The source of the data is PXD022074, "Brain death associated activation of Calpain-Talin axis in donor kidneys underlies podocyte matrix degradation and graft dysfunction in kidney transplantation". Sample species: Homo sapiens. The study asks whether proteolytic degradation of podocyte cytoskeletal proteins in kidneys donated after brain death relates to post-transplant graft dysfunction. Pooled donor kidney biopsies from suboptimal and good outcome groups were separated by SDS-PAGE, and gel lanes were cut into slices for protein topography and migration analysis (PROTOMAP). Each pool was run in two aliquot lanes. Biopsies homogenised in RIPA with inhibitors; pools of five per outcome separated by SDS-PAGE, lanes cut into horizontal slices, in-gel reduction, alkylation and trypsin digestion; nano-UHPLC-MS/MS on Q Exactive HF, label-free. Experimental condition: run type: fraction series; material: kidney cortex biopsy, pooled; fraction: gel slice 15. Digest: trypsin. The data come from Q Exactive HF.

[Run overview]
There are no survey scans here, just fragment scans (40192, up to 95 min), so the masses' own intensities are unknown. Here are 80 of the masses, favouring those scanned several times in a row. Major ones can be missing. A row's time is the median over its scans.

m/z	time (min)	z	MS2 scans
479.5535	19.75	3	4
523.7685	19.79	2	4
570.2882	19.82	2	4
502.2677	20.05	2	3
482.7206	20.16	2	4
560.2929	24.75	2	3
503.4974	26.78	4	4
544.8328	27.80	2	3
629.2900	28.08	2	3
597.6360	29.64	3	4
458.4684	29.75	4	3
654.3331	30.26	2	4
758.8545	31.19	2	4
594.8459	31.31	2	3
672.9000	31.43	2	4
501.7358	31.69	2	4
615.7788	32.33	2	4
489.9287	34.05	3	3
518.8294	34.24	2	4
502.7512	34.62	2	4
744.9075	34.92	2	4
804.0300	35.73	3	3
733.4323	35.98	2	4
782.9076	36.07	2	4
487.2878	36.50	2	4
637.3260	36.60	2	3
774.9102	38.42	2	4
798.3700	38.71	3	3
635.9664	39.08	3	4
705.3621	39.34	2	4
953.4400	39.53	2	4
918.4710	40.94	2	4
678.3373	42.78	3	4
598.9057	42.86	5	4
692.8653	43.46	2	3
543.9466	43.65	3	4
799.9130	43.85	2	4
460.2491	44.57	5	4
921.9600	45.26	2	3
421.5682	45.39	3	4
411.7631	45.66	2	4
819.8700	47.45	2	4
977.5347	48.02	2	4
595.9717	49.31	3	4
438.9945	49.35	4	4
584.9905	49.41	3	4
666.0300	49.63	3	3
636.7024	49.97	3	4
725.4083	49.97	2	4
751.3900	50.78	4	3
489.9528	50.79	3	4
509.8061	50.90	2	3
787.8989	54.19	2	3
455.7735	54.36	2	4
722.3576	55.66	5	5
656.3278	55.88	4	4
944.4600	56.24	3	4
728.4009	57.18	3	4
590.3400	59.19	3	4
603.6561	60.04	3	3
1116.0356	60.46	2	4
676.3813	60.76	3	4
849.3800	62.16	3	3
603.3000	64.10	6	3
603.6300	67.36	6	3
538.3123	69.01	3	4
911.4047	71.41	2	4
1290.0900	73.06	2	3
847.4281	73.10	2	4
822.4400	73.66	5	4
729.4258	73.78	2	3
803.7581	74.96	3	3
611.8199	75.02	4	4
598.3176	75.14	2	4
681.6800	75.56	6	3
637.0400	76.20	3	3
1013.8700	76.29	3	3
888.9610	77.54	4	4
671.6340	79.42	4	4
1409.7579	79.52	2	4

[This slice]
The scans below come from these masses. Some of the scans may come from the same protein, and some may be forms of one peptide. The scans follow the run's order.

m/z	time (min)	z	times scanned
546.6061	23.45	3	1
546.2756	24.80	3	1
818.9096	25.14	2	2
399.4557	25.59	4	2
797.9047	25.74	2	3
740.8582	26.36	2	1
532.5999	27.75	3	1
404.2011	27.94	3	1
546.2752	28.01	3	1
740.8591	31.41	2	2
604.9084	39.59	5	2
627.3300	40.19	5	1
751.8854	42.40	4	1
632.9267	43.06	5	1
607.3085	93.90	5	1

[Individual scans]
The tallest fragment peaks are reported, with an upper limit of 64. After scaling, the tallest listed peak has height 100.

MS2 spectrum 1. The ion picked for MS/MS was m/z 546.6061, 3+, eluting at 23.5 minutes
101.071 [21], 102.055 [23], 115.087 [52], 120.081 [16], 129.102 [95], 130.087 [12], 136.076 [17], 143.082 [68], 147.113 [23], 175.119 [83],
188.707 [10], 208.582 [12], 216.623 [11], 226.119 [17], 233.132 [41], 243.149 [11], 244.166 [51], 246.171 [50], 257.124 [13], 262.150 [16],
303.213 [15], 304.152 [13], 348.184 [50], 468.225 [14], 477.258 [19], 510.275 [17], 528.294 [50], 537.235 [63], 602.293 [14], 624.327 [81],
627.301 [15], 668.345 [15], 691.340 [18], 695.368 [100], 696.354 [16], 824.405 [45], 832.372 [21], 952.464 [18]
Peptide call: AANKEATQEAFMK(+43.01)R
Match probability: 30%
Source protein: Fructose-bisphosphate aldolase B (ALDOB, P05062), if the peptide is right
Interpreted peaks: y1 (175.12), y3 (477.26), y4 (624.33), y5 (695.37), y5^2+ (348.18), y6 (824.41), y7 (952.46), y10^2+ (627.30), y11^2+ (691.34), b2 (143.08), b3 (257.12), y4-NH3^2+ (304.15), y7-NH3^2+ (468.23), a2 (115.09), immonium Q (101.07), immonium E (102.06), immonium F (120.08)

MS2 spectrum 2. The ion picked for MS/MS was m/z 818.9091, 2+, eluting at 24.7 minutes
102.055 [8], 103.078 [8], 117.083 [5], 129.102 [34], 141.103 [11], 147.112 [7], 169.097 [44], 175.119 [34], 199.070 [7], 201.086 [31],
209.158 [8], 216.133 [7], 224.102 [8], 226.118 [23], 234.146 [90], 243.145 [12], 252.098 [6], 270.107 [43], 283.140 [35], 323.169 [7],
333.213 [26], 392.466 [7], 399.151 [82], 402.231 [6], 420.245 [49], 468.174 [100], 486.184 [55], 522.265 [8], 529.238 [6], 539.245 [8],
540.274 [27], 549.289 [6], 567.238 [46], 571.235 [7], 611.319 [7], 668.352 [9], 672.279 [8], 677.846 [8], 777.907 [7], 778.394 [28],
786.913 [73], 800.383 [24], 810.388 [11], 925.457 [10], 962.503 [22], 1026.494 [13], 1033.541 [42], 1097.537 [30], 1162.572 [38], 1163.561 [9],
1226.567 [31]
Peptide call: (+26.02)-AANKEATQEAFM(+15.99)KR
Match probability: 85%
Source protein: Fructose-bisphosphate aldolase B (ALDOB, P05062)
Interpreted peaks: y1 (175.12), y5 (668.35), y7 (925.46), y8 (1026.49), y9 (1097.54), y10 (1226.57), y11^2+ (677.85), b2 (169.10), b3 (283.14), b5 (540.27), b6 (611.32), y8-CH4SO (962.50), y9-CH4SO (1033.54), b5-H2O (522.27), a2 (141.10), precursor-CH4SO^2+ (786.91), precursor-NH3^2+ (810.39), immonium E (102.06)

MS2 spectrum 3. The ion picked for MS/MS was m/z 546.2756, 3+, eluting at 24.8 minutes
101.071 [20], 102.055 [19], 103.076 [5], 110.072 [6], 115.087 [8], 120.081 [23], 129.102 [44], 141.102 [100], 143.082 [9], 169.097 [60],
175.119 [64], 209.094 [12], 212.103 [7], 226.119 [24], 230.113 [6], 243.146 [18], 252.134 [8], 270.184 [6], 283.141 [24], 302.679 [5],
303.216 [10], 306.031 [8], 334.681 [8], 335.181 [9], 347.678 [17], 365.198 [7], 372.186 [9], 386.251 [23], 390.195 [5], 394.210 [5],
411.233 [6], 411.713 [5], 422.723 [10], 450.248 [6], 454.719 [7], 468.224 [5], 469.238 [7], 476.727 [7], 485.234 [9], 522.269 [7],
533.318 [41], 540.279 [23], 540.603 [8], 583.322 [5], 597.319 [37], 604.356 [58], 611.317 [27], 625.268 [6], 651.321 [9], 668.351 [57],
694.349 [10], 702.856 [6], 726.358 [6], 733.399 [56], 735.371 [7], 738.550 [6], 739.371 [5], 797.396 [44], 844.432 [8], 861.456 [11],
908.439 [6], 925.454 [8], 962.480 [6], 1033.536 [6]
Same neutral mass as scan 2, at another charge and at about the same time. The peaks in common include that scan's b2, b3, b5, b6, y1, y5 and y7.
Peptide call: (+26.02)-AANKEATQEAFM(+15.99)KR
Match probability: 90%
Source protein: Fructose-bisphosphate aldolase B (ALDOB, P05062)
Interpreted peaks: y1 (175.12), y2 (303.22), y3 (450.25), y4 (597.32), y5 (668.35), y5^2+ (334.68), y6 (797.40), y7 (925.45), b2 (169.10), b3 (283.14), b4 (411.23), b5 (540.28), b6 (611.32), b9^2+ (485.23), y3-CH4SO (386.25), y4-CH4SO (533.32), y5-CH4SO (604.36), y5-NH3 (651.32), y5-CH4SO^2+ (302.68), y6-CH4SO (733.40), y6-H2O^2+ (390.20), y7-CH4SO (861.46), y7-NH3 (908.44), y7-NH3^2+ (454.72), y9-CH4SO (1033.54), y12-NH3^2+ (726.36), b4-NH3 (394.21), b5-H2O (522.27), b7-H2O (694.35), b7-H2O^2+ (347.68), b8-H2O^2+ (411.71), b9-NH3^2+ (476.73), a2 (141.10), a6 (583.32), precursor-NH3^3+ (540.60), int(TQ-H2O) (212.10), int(TQ) (230.11), int(NK) (243.15), int(NKE) (372.19), immonium Q (101.07), immonium E (102.06), immonium F (120.08)

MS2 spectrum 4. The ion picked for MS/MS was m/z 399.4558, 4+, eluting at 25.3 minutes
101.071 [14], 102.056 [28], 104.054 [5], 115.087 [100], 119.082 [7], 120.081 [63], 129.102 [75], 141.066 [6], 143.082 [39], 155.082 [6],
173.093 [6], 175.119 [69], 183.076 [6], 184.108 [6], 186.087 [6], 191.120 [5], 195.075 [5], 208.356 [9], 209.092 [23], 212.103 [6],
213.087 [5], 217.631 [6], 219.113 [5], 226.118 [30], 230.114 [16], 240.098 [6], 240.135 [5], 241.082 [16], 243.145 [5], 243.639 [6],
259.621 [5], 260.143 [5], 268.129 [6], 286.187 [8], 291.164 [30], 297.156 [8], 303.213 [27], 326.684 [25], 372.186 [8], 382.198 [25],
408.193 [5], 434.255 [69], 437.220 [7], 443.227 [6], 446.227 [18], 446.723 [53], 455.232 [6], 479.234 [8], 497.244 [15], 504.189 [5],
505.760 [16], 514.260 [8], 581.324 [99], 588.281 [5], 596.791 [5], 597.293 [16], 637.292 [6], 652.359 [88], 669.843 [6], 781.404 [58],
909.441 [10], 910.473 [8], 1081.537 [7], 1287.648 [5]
Peptide call: AANKEATQEAFMKR
Match probability: 99%
Source protein: Fructose-bisphosphate aldolase B (ALDOB, P05062)
Interpreted peaks: y1 (175.12), y2 (303.21), y3 (434.26), y3^2+ (217.63), y4 (581.32), y4^2+ (291.16), y5 (652.36), y5^2+ (326.68), y6 (781.40), y7^2+ (455.23), y8^2+ (505.76), y9 (1081.54), y11^2+ (669.84), b2 (143.08), b5 (514.26), y2-NH3 (286.19), y6-H2O^2+ (382.20), y7-H2O^2+ (446.23), y7-NH3^2+ (446.72), y10-H2O^2+ (596.79), b3-NH3 (240.10), b4-H2O^2+ (184.11), a2 (115.09), int(AT-H2O) (155.08), int(AT) (173.09), int(AN) (186.09), int(AF-CO) (191.12), int(TQ-H2O) (212.10), int(AF) (219.11), int(TQ) (230.11), int(NK) (243.15), int(MK) (260.14), int(NKE) (372.19), int(ANKE) (443.23), immonium Q (101.07), immonium E (102.06), immonium M (104.05), immonium F (120.08)

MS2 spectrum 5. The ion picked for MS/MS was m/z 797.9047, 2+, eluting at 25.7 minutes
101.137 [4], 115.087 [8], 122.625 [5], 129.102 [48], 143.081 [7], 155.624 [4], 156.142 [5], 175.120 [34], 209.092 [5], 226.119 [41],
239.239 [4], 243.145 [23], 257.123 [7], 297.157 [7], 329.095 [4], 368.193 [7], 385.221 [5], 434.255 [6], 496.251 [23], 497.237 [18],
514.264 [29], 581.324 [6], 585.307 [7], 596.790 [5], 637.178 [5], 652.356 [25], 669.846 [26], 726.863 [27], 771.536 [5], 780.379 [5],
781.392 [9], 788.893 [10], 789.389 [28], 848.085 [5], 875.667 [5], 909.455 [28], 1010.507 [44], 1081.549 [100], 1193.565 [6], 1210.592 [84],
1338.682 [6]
The same neutral mass as scan 4, in a different charge state and at about the same time. Shared peaks include that scan's b5, y1, y3, y4, y5, y6, y9 and y11^2+.
Peptide call: AANKEATQEAFMKR
Match probability: 99%
Source protein: Fructose-bisphosphate aldolase B (ALDOB, P05062)
Interpreted peaks: y1 (175.12), y3 (434.26), y4 (581.32), y5 (652.36), y6 (781.39), y7 (909.46), y8 (1010.51), y9 (1081.55), y10 (1210.59), y11 (1338.68), y11^2+ (669.85), y12^2+ (726.86), b2 (143.08), b3 (257.12), b4 (385.22), b5 (514.26), b6 (585.31), y10-NH3 (1193.57), y10-H2O^2+ (596.79), b4-NH3 (368.19), b5-H2O (496.25), b5-NH3 (497.24), a2 (115.09), precursor-H2O^2+ (788.89), precursor-NH3^2+ (789.39), int(NK) (243.15)

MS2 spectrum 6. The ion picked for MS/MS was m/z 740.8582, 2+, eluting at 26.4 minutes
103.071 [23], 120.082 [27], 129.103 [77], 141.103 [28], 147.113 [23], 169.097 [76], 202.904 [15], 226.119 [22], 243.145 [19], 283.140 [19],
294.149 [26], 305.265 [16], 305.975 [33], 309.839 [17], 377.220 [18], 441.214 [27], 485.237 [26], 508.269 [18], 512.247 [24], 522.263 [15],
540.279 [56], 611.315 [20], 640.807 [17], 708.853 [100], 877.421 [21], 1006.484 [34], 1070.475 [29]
Compared with scan 2, this peptide measures about 156.10 Da lighter. The peaks in common include scan 2's b2, b3, b5 and b6. Moved by the same mass: that scan's y5 to 512.25 (y4 here), y10 to 1070.48 (y9 here).
Peptide call: (+26.02)-AANKEATQEAFM(+15.99)K
Match probability: 90%
Source protein: Fructose-bisphosphate aldolase B (ALDOB, P05062)
Interpreted peaks: y1 (147.11), y2 (294.15), y3 (441.21), y4 (512.25), y9 (1070.48), b2 (169.10), b3 (283.14), b5 (540.28), b6 (611.32), b9^2+ (485.24), y1-H2O (129.10), y3-CH4SO (377.22), y9-CH4SO (1006.48), b5-H2O (522.26), a2 (141.10), int(NK) (243.15), immonium F (120.08)

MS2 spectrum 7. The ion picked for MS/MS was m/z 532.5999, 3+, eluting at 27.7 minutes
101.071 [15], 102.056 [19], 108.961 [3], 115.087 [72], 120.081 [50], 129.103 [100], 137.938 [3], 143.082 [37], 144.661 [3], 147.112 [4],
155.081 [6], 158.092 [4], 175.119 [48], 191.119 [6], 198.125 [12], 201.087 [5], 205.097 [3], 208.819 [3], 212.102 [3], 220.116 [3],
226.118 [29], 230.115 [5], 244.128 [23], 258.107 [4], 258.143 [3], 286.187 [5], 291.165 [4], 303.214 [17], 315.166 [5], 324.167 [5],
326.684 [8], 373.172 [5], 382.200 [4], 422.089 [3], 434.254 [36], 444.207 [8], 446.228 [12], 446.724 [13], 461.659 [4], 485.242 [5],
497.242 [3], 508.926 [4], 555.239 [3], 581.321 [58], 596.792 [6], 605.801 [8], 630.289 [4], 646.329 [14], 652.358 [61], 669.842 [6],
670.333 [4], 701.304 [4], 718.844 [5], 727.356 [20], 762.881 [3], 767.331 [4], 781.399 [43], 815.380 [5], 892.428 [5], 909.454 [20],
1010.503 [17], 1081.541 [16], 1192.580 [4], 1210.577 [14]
Against scan 5, the neutral mass is about 0.98 Da heavier. The peaks in common include scan 5's y4, y5, y6, y7, y8, y9, y10 and y11^2+. Shifted by that mass, divided by the ion's charge: that scan's b3 to 258.11, y12^2+ to 727.36.
Peptide call: AAN(+0.98)KEATQEAFMKR
Match probability: 98%
Source protein: Fructose-bisphosphate aldolase B (ALDOB, P05062)
Interpreted peaks: y1 (175.12), y2 (303.21), y3 (434.25), y4 (581.32), y4^2+ (291.17), y5 (652.36), y5^2+ (326.68), y6 (781.40), y7 (909.45), y8 (1010.50), y9 (1081.54), y10 (1210.58), y10^2+ (605.80), y11^2+ (669.84), y12^2+ (727.36), y12^3+ (485.24), y13^2+ (762.88), b2 (143.08), b3 (258.11), b8 (815.38), y1-NH3 (158.09), y2-NH3 (286.19), y6-H2O^2+ (382.20), y7-NH3 (892.43), y7-H2O^2+ (446.23), y7-NH3^2+ (446.72), y10-H2O (1192.58), y10-H2O^2+ (596.79), y12-NH3^2+ (718.84), b5-H2O (497.24), a2 (115.09), a3 (230.12), int(EA) (201.09), int(N(+0.98)K) (244.13), int(KE) (258.14), int(AN(+0.98)K) (315.17), int(N(+0.98)KE) (373.17), int(AN(+0.98)KE) (444.21), immonium Q (101.07), immonium E (102.06), immonium F (120.08)

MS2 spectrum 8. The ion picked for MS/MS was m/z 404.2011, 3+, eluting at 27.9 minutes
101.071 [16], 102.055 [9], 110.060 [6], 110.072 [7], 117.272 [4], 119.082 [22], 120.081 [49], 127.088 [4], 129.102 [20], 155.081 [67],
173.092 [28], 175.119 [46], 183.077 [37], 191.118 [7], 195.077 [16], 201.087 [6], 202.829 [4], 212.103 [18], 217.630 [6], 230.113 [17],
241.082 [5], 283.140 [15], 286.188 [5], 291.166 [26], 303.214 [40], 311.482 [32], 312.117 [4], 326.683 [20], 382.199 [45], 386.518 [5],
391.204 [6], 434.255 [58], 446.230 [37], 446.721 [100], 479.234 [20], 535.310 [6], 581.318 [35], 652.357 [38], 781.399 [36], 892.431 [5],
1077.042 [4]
Against scan 4, the neutral mass is about 384.21 Da lighter. Recurring here: that scan's y2, y3, y3^2+, y4, y4^2+, y5, y5^2+ and y6.
Peptide call: EATQEAFMKR
Match probability: 99%
Source protein: Fructose-bisphosphate aldolase B (ALDOB, P05062)
Interpreted peaks: y1 (175.12), y2 (303.21), y3 (434.26), y3^2+ (217.63), y4 (581.32), y4^2+ (291.17), y5 (652.36), y5^2+ (326.68), y6 (781.40), y6^2+ (391.20), b2 (201.09), y2-NH3 (286.19), y6-H2O^2+ (382.20), y7-NH3 (892.43), y7-H2O^2+ (446.23), y7-NH3^2+ (446.72), b2-H2O (183.08), a1 (102.06), a2 (173.09), int(TQ-H2O) (212.10), int(TQ) (230.11), immonium Q (101.07), immonium F (120.08)

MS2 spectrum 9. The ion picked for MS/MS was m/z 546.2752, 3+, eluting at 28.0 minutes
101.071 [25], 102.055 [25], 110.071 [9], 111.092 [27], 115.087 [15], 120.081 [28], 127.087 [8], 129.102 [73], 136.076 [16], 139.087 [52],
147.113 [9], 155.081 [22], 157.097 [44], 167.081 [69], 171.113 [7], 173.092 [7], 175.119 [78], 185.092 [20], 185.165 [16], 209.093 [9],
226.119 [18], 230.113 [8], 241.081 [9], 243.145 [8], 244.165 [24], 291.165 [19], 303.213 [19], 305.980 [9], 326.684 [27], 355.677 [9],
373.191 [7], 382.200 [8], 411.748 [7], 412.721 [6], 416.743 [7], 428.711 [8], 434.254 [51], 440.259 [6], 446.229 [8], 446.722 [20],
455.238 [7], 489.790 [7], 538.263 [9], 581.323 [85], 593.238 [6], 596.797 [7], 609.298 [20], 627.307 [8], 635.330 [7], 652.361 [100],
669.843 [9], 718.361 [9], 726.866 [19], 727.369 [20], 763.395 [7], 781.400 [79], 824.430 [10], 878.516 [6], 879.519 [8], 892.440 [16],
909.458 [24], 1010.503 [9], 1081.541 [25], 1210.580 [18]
Compared with scan 5, the neutral mass is about 42.01 Da heavier. Recurring here: scan 5's y5, y6, y7, y8, y9, y10, y11^2+ and y12^2+. Shifted by that mass: that scan's b2 to 185.09, b6 to 627.31.
Peptide call: (+42.01)-AANKEATQEAFMKR
Match probability: 90%
Source protein: Fructose-bisphosphate aldolase B (ALDOB, P05062)
Interpreted peaks: y1 (175.12), y2 (303.21), y3 (434.25), y4 (581.32), y4^2+ (291.17), y5 (652.36), y5^2+ (326.68), y6 (781.40), y7 (909.46), y7^2+ (455.24), y8 (1010.50), y9 (1081.54), y10 (1210.58), y11^2+ (669.84), y12^2+ (726.87), b2 (185.09), b6 (627.31), b8^2+ (428.71), y5-NH3 (635.33), y6-H2O (763.40), y6-H2O^2+ (382.20), y7-NH3 (892.44), y7-H2O^2+ (446.23), y7-NH3^2+ (446.72), y10-H2O^2+ (596.80), y12-NH3^2+ (718.36), b2-H2O (167.08), b5-H2O (538.26), b6-H2O (609.30), b7-H2O^2+ (355.68), a2 (157.10), int(AT-H2O) (155.08), int(AT) (173.09), int(TQ) (230.11), int(NK) (243.15), immonium Q (101.07), immonium E (102.06), immonium F (120.08), y12^2+ M+1 (727.37)

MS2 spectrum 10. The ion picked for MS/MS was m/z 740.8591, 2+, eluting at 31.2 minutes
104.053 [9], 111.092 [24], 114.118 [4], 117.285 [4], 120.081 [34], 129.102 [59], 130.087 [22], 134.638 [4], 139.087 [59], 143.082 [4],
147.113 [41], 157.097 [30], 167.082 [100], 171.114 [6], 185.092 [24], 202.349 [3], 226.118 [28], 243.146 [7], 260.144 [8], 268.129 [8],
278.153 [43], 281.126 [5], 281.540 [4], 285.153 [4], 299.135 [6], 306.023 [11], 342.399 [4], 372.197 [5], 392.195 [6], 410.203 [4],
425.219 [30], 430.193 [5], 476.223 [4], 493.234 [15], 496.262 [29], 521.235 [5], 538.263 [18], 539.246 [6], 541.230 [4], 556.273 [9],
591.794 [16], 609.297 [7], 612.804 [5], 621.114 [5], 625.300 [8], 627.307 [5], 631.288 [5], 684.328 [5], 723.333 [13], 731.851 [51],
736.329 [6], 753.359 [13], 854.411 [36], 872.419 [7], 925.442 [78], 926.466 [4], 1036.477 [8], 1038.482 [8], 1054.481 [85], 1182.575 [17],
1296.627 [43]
Compared with scan 9, this peptide measures about 156.10 Da lighter. Recurring here: scan 9's b2 and b6. Moved by the same mass: scan 9's y2 to 147.11 (y1 here), y3 to 278.15 (y2 here), y4 to 425.22 (y3 here), y5 to 496.26 (y4 here), y6 to 625.30 (y5 here).
Peptide call: (+42.01)-AANKEATQEAFMK
Match probability: 90%
Source protein: Fructose-bisphosphate aldolase B (ALDOB, P05062)
Interpreted peaks: y1 (147.11), y2 (278.15), y3 (425.22), y4 (496.26), y5 (625.30), y6 (753.36), y7 (854.41), y8 (925.44), y9 (1054.48), y10 (1182.58), y10^2+ (591.79), y11 (1296.63), y12^2+ (684.33), b2 (185.09), b3 (299.14), b5 (556.27), b6 (627.31), b9^2+ (493.23), y1-H2O (129.10), y1-NH3 (130.09), y2-H2O (260.14), y6-NH3 (736.33), y9-H2O (1036.48), b2-H2O (167.08), b3-H2O (281.13), b4-NH3 (410.20), b5-H2O (538.26), b5-NH3 (539.25), b6-H2O (609.30), b10-H2O (1038.48), a2 (157.10), precursor-H2O^2+ (731.85), int(NK) (243.15), int(EATQ) (430.19), immonium M (104.05), immonium F (120.08)

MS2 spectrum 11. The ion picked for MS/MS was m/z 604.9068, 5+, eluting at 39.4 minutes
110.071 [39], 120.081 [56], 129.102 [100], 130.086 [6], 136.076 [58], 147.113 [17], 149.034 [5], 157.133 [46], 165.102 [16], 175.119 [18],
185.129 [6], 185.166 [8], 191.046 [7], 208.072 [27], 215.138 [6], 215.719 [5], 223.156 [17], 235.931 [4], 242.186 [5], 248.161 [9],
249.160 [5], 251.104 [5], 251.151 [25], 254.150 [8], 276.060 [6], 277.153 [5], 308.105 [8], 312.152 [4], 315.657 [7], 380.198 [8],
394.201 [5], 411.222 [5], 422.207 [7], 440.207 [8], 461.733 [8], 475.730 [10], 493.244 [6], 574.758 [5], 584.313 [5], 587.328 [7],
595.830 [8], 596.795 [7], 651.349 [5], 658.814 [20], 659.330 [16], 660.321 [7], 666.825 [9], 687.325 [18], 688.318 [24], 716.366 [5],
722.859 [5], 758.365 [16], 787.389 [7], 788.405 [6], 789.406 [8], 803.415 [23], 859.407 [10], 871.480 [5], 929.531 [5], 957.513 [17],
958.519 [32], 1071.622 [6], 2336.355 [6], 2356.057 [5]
Peptide call: ALNDHHVYLEGTLLKPNM(+15.99)VTAGHAC(+71.04)TK
Match probability: 90%
Source protein: Fructose-bisphosphate aldolase B (ALDOB, P05062)
Interpreted peaks: y1 (147.11), y2 (248.16), y3 (422.21), y4 (493.24), y5^2+ (315.66), y6 (687.33), y7 (758.37), y8 (859.41), y12^2+ (658.81), y13^2+ (722.86), b2 (185.13), b6 (688.32), b7 (787.39), b7^2+ (394.20), b8^2+ (475.73), b10^2+ (596.80), b17^2+ (958.52), y1-H2O (129.10), y1-NH3 (130.09), b12-H2O^2+ (666.83), a2 (157.13), a6 (660.32), int(TL) (215.14), int(LK) (242.19), int(YL-CO) (249.16), int(YL) (277.15), immonium H (110.07), immonium Y (136.08)

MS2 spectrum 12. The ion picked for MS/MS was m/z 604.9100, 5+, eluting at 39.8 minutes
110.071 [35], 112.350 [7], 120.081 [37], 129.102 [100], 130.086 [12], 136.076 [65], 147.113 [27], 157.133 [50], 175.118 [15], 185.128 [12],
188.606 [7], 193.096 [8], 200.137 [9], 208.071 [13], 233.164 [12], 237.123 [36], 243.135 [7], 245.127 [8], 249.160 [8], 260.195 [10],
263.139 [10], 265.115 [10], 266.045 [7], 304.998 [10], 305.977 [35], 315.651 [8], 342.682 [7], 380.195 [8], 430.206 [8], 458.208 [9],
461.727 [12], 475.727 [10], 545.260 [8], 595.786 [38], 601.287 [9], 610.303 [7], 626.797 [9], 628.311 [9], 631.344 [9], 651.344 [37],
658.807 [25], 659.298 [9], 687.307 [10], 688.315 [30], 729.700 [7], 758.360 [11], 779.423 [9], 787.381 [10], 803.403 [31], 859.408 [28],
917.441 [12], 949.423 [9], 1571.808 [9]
Peptide call: ALNDHHVYLEGTLLKPNM(+15.99)VTAGHAC(+71.04)TK
Match probability: 35%
Source protein: Fructose-bisphosphate aldolase B (ALDOB, P05062), if the peptide is right
Interpreted peaks: y1 (147.11), y5^2+ (315.65), y7 (758.36), y8 (859.41), y8^2+ (430.21), y12^2+ (658.81), b2 (185.13), b6 (688.32), b7 (787.38), b8^2+ (475.73), y1-H2O (129.10), y1-NH3 (130.09), a2 (157.13), int(PNM(+15.99)V) (458.21), immonium H (110.07), immonium Y (136.08)

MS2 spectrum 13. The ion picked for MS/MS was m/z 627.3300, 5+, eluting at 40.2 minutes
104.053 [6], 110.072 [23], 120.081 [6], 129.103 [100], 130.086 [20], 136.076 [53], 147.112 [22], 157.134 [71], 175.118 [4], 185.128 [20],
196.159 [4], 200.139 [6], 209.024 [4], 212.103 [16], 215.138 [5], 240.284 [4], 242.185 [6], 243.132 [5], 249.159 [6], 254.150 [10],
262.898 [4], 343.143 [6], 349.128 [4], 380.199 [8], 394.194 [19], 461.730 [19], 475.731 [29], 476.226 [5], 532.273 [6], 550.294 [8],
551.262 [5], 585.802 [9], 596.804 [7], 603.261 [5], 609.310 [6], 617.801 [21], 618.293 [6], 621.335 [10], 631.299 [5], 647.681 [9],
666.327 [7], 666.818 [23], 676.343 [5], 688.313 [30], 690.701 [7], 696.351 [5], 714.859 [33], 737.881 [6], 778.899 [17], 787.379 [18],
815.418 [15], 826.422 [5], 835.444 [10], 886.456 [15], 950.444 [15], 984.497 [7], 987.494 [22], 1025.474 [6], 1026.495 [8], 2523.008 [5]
Compared with scan 11, this peptide measures about 112.12 Da heavier. The peaks in common include that scan's b2, b6, b7, b7^2+, b8^2+ and y1. Shifted by that mass, divided by the ion's charge: that scan's y12^2+ to 714.86 (y13^2+ here), y13^2+ to 778.90 (y14^2+ here).
Peptide call: ALNDHHVYLEGTLLKPNMVTAGHAC(+57.02)TK(+14.02)K
Match probability: 85%
Source protein: Fructose-bisphosphate aldolase B (ALDOB, P05062)
Interpreted peaks: y1 (147.11), y4 (550.29), y5 (621.34), y7 (815.42), y8 (886.46), y9 (987.49), y11^2+ (609.31), y12^2+ (666.33), y13^2+ (714.86), y14^2+ (778.90), y15^2+ (835.44), y18^3+ (647.68), y19^3+ (690.70), b2 (185.13), b5 (551.26), b6 (688.31), b7 (787.38), b7^2+ (394.19), b8 (950.44), b8^2+ (475.73), b9^2+ (532.27), y1-H2O (129.10), y1-NH3 (130.09), b12-H2O^2+ (666.82), a2 (157.13), int(PN) (212.10), int(TL) (215.14), int(LK) (242.19), int(LE) (243.13), int(PNM) (343.14), immonium M (104.05), immonium H (110.07), immonium Y (136.08)

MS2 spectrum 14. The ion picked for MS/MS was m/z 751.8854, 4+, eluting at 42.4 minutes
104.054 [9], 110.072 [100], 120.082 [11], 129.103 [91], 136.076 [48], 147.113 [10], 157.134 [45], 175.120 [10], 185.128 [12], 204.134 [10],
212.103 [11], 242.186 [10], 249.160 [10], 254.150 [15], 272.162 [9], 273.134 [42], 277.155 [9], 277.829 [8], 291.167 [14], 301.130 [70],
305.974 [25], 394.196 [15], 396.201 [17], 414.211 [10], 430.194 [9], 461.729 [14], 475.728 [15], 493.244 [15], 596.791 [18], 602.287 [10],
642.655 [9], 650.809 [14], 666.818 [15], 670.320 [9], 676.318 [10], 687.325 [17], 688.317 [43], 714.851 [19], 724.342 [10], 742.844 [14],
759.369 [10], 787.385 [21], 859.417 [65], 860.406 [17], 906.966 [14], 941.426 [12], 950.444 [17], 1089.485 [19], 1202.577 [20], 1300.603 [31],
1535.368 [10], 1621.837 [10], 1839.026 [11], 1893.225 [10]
Peptide call: ALNDHHVYLEGTLLKPNMVTAGHAC(+71.04)TK
Match probability: 40%
Source protein: Fructose-bisphosphate aldolase B (ALDOB, P05062), if the peptide is right
Interpreted peaks: y1 (147.11), y4 (493.24), y6 (687.33), y8 (859.42), y11^2+ (602.29), y12 (1300.60), y12^2+ (650.81), y13^2+ (714.85), y17^2+ (906.97), b2 (185.13), b6 (688.32), b7 (787.39), b7^2+ (394.20), b8 (950.44), b8^2+ (475.73), b10^2+ (596.79), y1-H2O (129.10), b12-H2O^2+ (666.82), a2 (157.13), int(PN) (212.10), int(LK) (242.19), int(YL-CO) (249.16), int(GTL-H2O) (254.15), int(GTL) (272.16), int(YL) (277.16), immonium M (104.05), immonium H (110.07), immonium Y (136.08)

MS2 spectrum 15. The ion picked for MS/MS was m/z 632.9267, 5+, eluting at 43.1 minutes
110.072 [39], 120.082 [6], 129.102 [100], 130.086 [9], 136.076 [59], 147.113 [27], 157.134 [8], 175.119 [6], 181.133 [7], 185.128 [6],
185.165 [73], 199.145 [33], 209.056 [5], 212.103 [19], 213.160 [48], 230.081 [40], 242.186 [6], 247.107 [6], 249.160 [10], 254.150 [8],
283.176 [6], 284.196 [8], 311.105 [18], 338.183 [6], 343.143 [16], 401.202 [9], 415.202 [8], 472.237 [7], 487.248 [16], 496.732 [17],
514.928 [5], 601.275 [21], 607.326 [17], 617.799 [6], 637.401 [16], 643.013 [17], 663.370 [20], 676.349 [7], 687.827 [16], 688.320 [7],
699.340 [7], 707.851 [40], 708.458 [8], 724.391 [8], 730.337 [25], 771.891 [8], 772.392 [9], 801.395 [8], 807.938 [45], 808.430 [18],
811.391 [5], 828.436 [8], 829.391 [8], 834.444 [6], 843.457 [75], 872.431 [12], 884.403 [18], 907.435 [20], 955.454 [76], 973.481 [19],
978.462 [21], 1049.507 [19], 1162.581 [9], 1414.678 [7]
Peptide call: unidentified

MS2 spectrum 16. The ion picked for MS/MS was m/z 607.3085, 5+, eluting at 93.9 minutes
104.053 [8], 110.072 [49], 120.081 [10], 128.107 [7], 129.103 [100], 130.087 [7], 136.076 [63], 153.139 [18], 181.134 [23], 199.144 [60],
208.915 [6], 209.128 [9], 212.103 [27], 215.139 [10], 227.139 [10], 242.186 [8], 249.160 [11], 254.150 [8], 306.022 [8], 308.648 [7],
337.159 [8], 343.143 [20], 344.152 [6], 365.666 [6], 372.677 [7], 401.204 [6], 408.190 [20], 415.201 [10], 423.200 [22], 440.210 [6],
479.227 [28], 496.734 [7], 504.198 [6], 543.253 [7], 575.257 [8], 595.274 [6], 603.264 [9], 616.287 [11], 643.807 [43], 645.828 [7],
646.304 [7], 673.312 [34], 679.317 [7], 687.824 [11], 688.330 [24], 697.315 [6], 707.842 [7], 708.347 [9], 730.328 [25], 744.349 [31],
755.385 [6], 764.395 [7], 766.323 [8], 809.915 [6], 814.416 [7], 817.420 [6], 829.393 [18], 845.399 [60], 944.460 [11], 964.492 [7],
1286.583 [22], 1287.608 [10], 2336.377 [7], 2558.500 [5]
Peptide call: (+42.01)-ALNDHHVYLEGTLLKPNMVTAGHAC(+57.02)TK
Match probability: 90%
Source protein: Fructose-bisphosphate aldolase B (ALDOB, P05062)
Interpreted peaks: y3 (408.19), y4 (479.23), y5 (616.29), y5^2+ (308.65), y6 (673.31), y6^2+ (337.16), y7 (744.35), y7^2+ (372.68), y8 (845.40), y8^2+ (423.20), y9 (944.46), y11^2+ (595.27), y12 (1286.58), y12^2+ (643.81), y13^2+ (707.84), y14^2+ (764.40), y18^2+ (964.49), b2 (227.14), b6 (730.33), b6^2+ (365.67), b7 (829.39), b7^2+ (415.20), b8^2+ (496.73), b11^2+ (646.30), b14^2+ (809.92), y1-H2O (129.10), y1-NH3 (130.09), y14-H2O^2+ (755.39), b2-H2O (209.13), b5-H2O (575.26), b12-H2O^2+ (687.82), a2 (199.14), int(PN) (212.10), int(TL) (215.14), int(LK) (242.19), int(PNM) (343.14), int(LEGT) (401.20), int(NDHH) (504.20), immonium M (104.05), immonium H (110.07), immonium Y (136.08), y13^2+ M+1 (708.35)

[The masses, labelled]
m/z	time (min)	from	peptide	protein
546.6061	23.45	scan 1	AANKEATQEAFMK(+43.01)R (only a guess)	ALDOB, if the peptide is right
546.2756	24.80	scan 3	(+26.02)-AANKEATQEAFM(+15.99)KR	ALDOB
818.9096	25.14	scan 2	(+26.02)-AANKEATQEAFM(+15.99)KR	ALDOB
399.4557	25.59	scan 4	AANKEATQEAFMKR	ALDOB
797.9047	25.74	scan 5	AANKEATQEAFMKR	ALDOB
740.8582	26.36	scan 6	(+26.02)-AANKEATQEAFM(+15.99)K	ALDOB
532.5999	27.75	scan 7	AAN(+0.98)KEATQEAFMKR	ALDOB
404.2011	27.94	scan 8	EATQEAFMKR	ALDOB
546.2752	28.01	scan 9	(+42.01)-AANKEATQEAFMKR	ALDOB
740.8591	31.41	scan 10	(+42.01)-AANKEATQEAFMK	ALDOB
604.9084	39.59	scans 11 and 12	ALNDHHVYLEGTLLKPNM(+15.99)VTAGHAC(+71.04)TK	ALDOB
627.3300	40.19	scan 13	ALNDHHVYLEGTLLKPNMVTAGHAC(+57.02)TK(+14.02)K	ALDOB
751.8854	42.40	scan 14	ALNDHHVYLEGTLLKPNMVTAGHAC(+71.04)TK (only a guess)	ALDOB, if the peptide is right
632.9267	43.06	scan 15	unknown	-
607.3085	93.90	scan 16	(+42.01)-ALNDHHVYLEGTLLKPNMVTAGHAC(+57.02)TK	ALDOB

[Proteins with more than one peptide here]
- Scans 2, 3, 4, 5, 6, 7, 8, 9, 10, 11, 13 and 16: 5 peptides of Fructose-bisphosphate aldolase B (ALDOB, P05062). These scans cover residues 216-243 and 318-331 of its 364 residues. Scans 1, 12 and 14 may belong here too.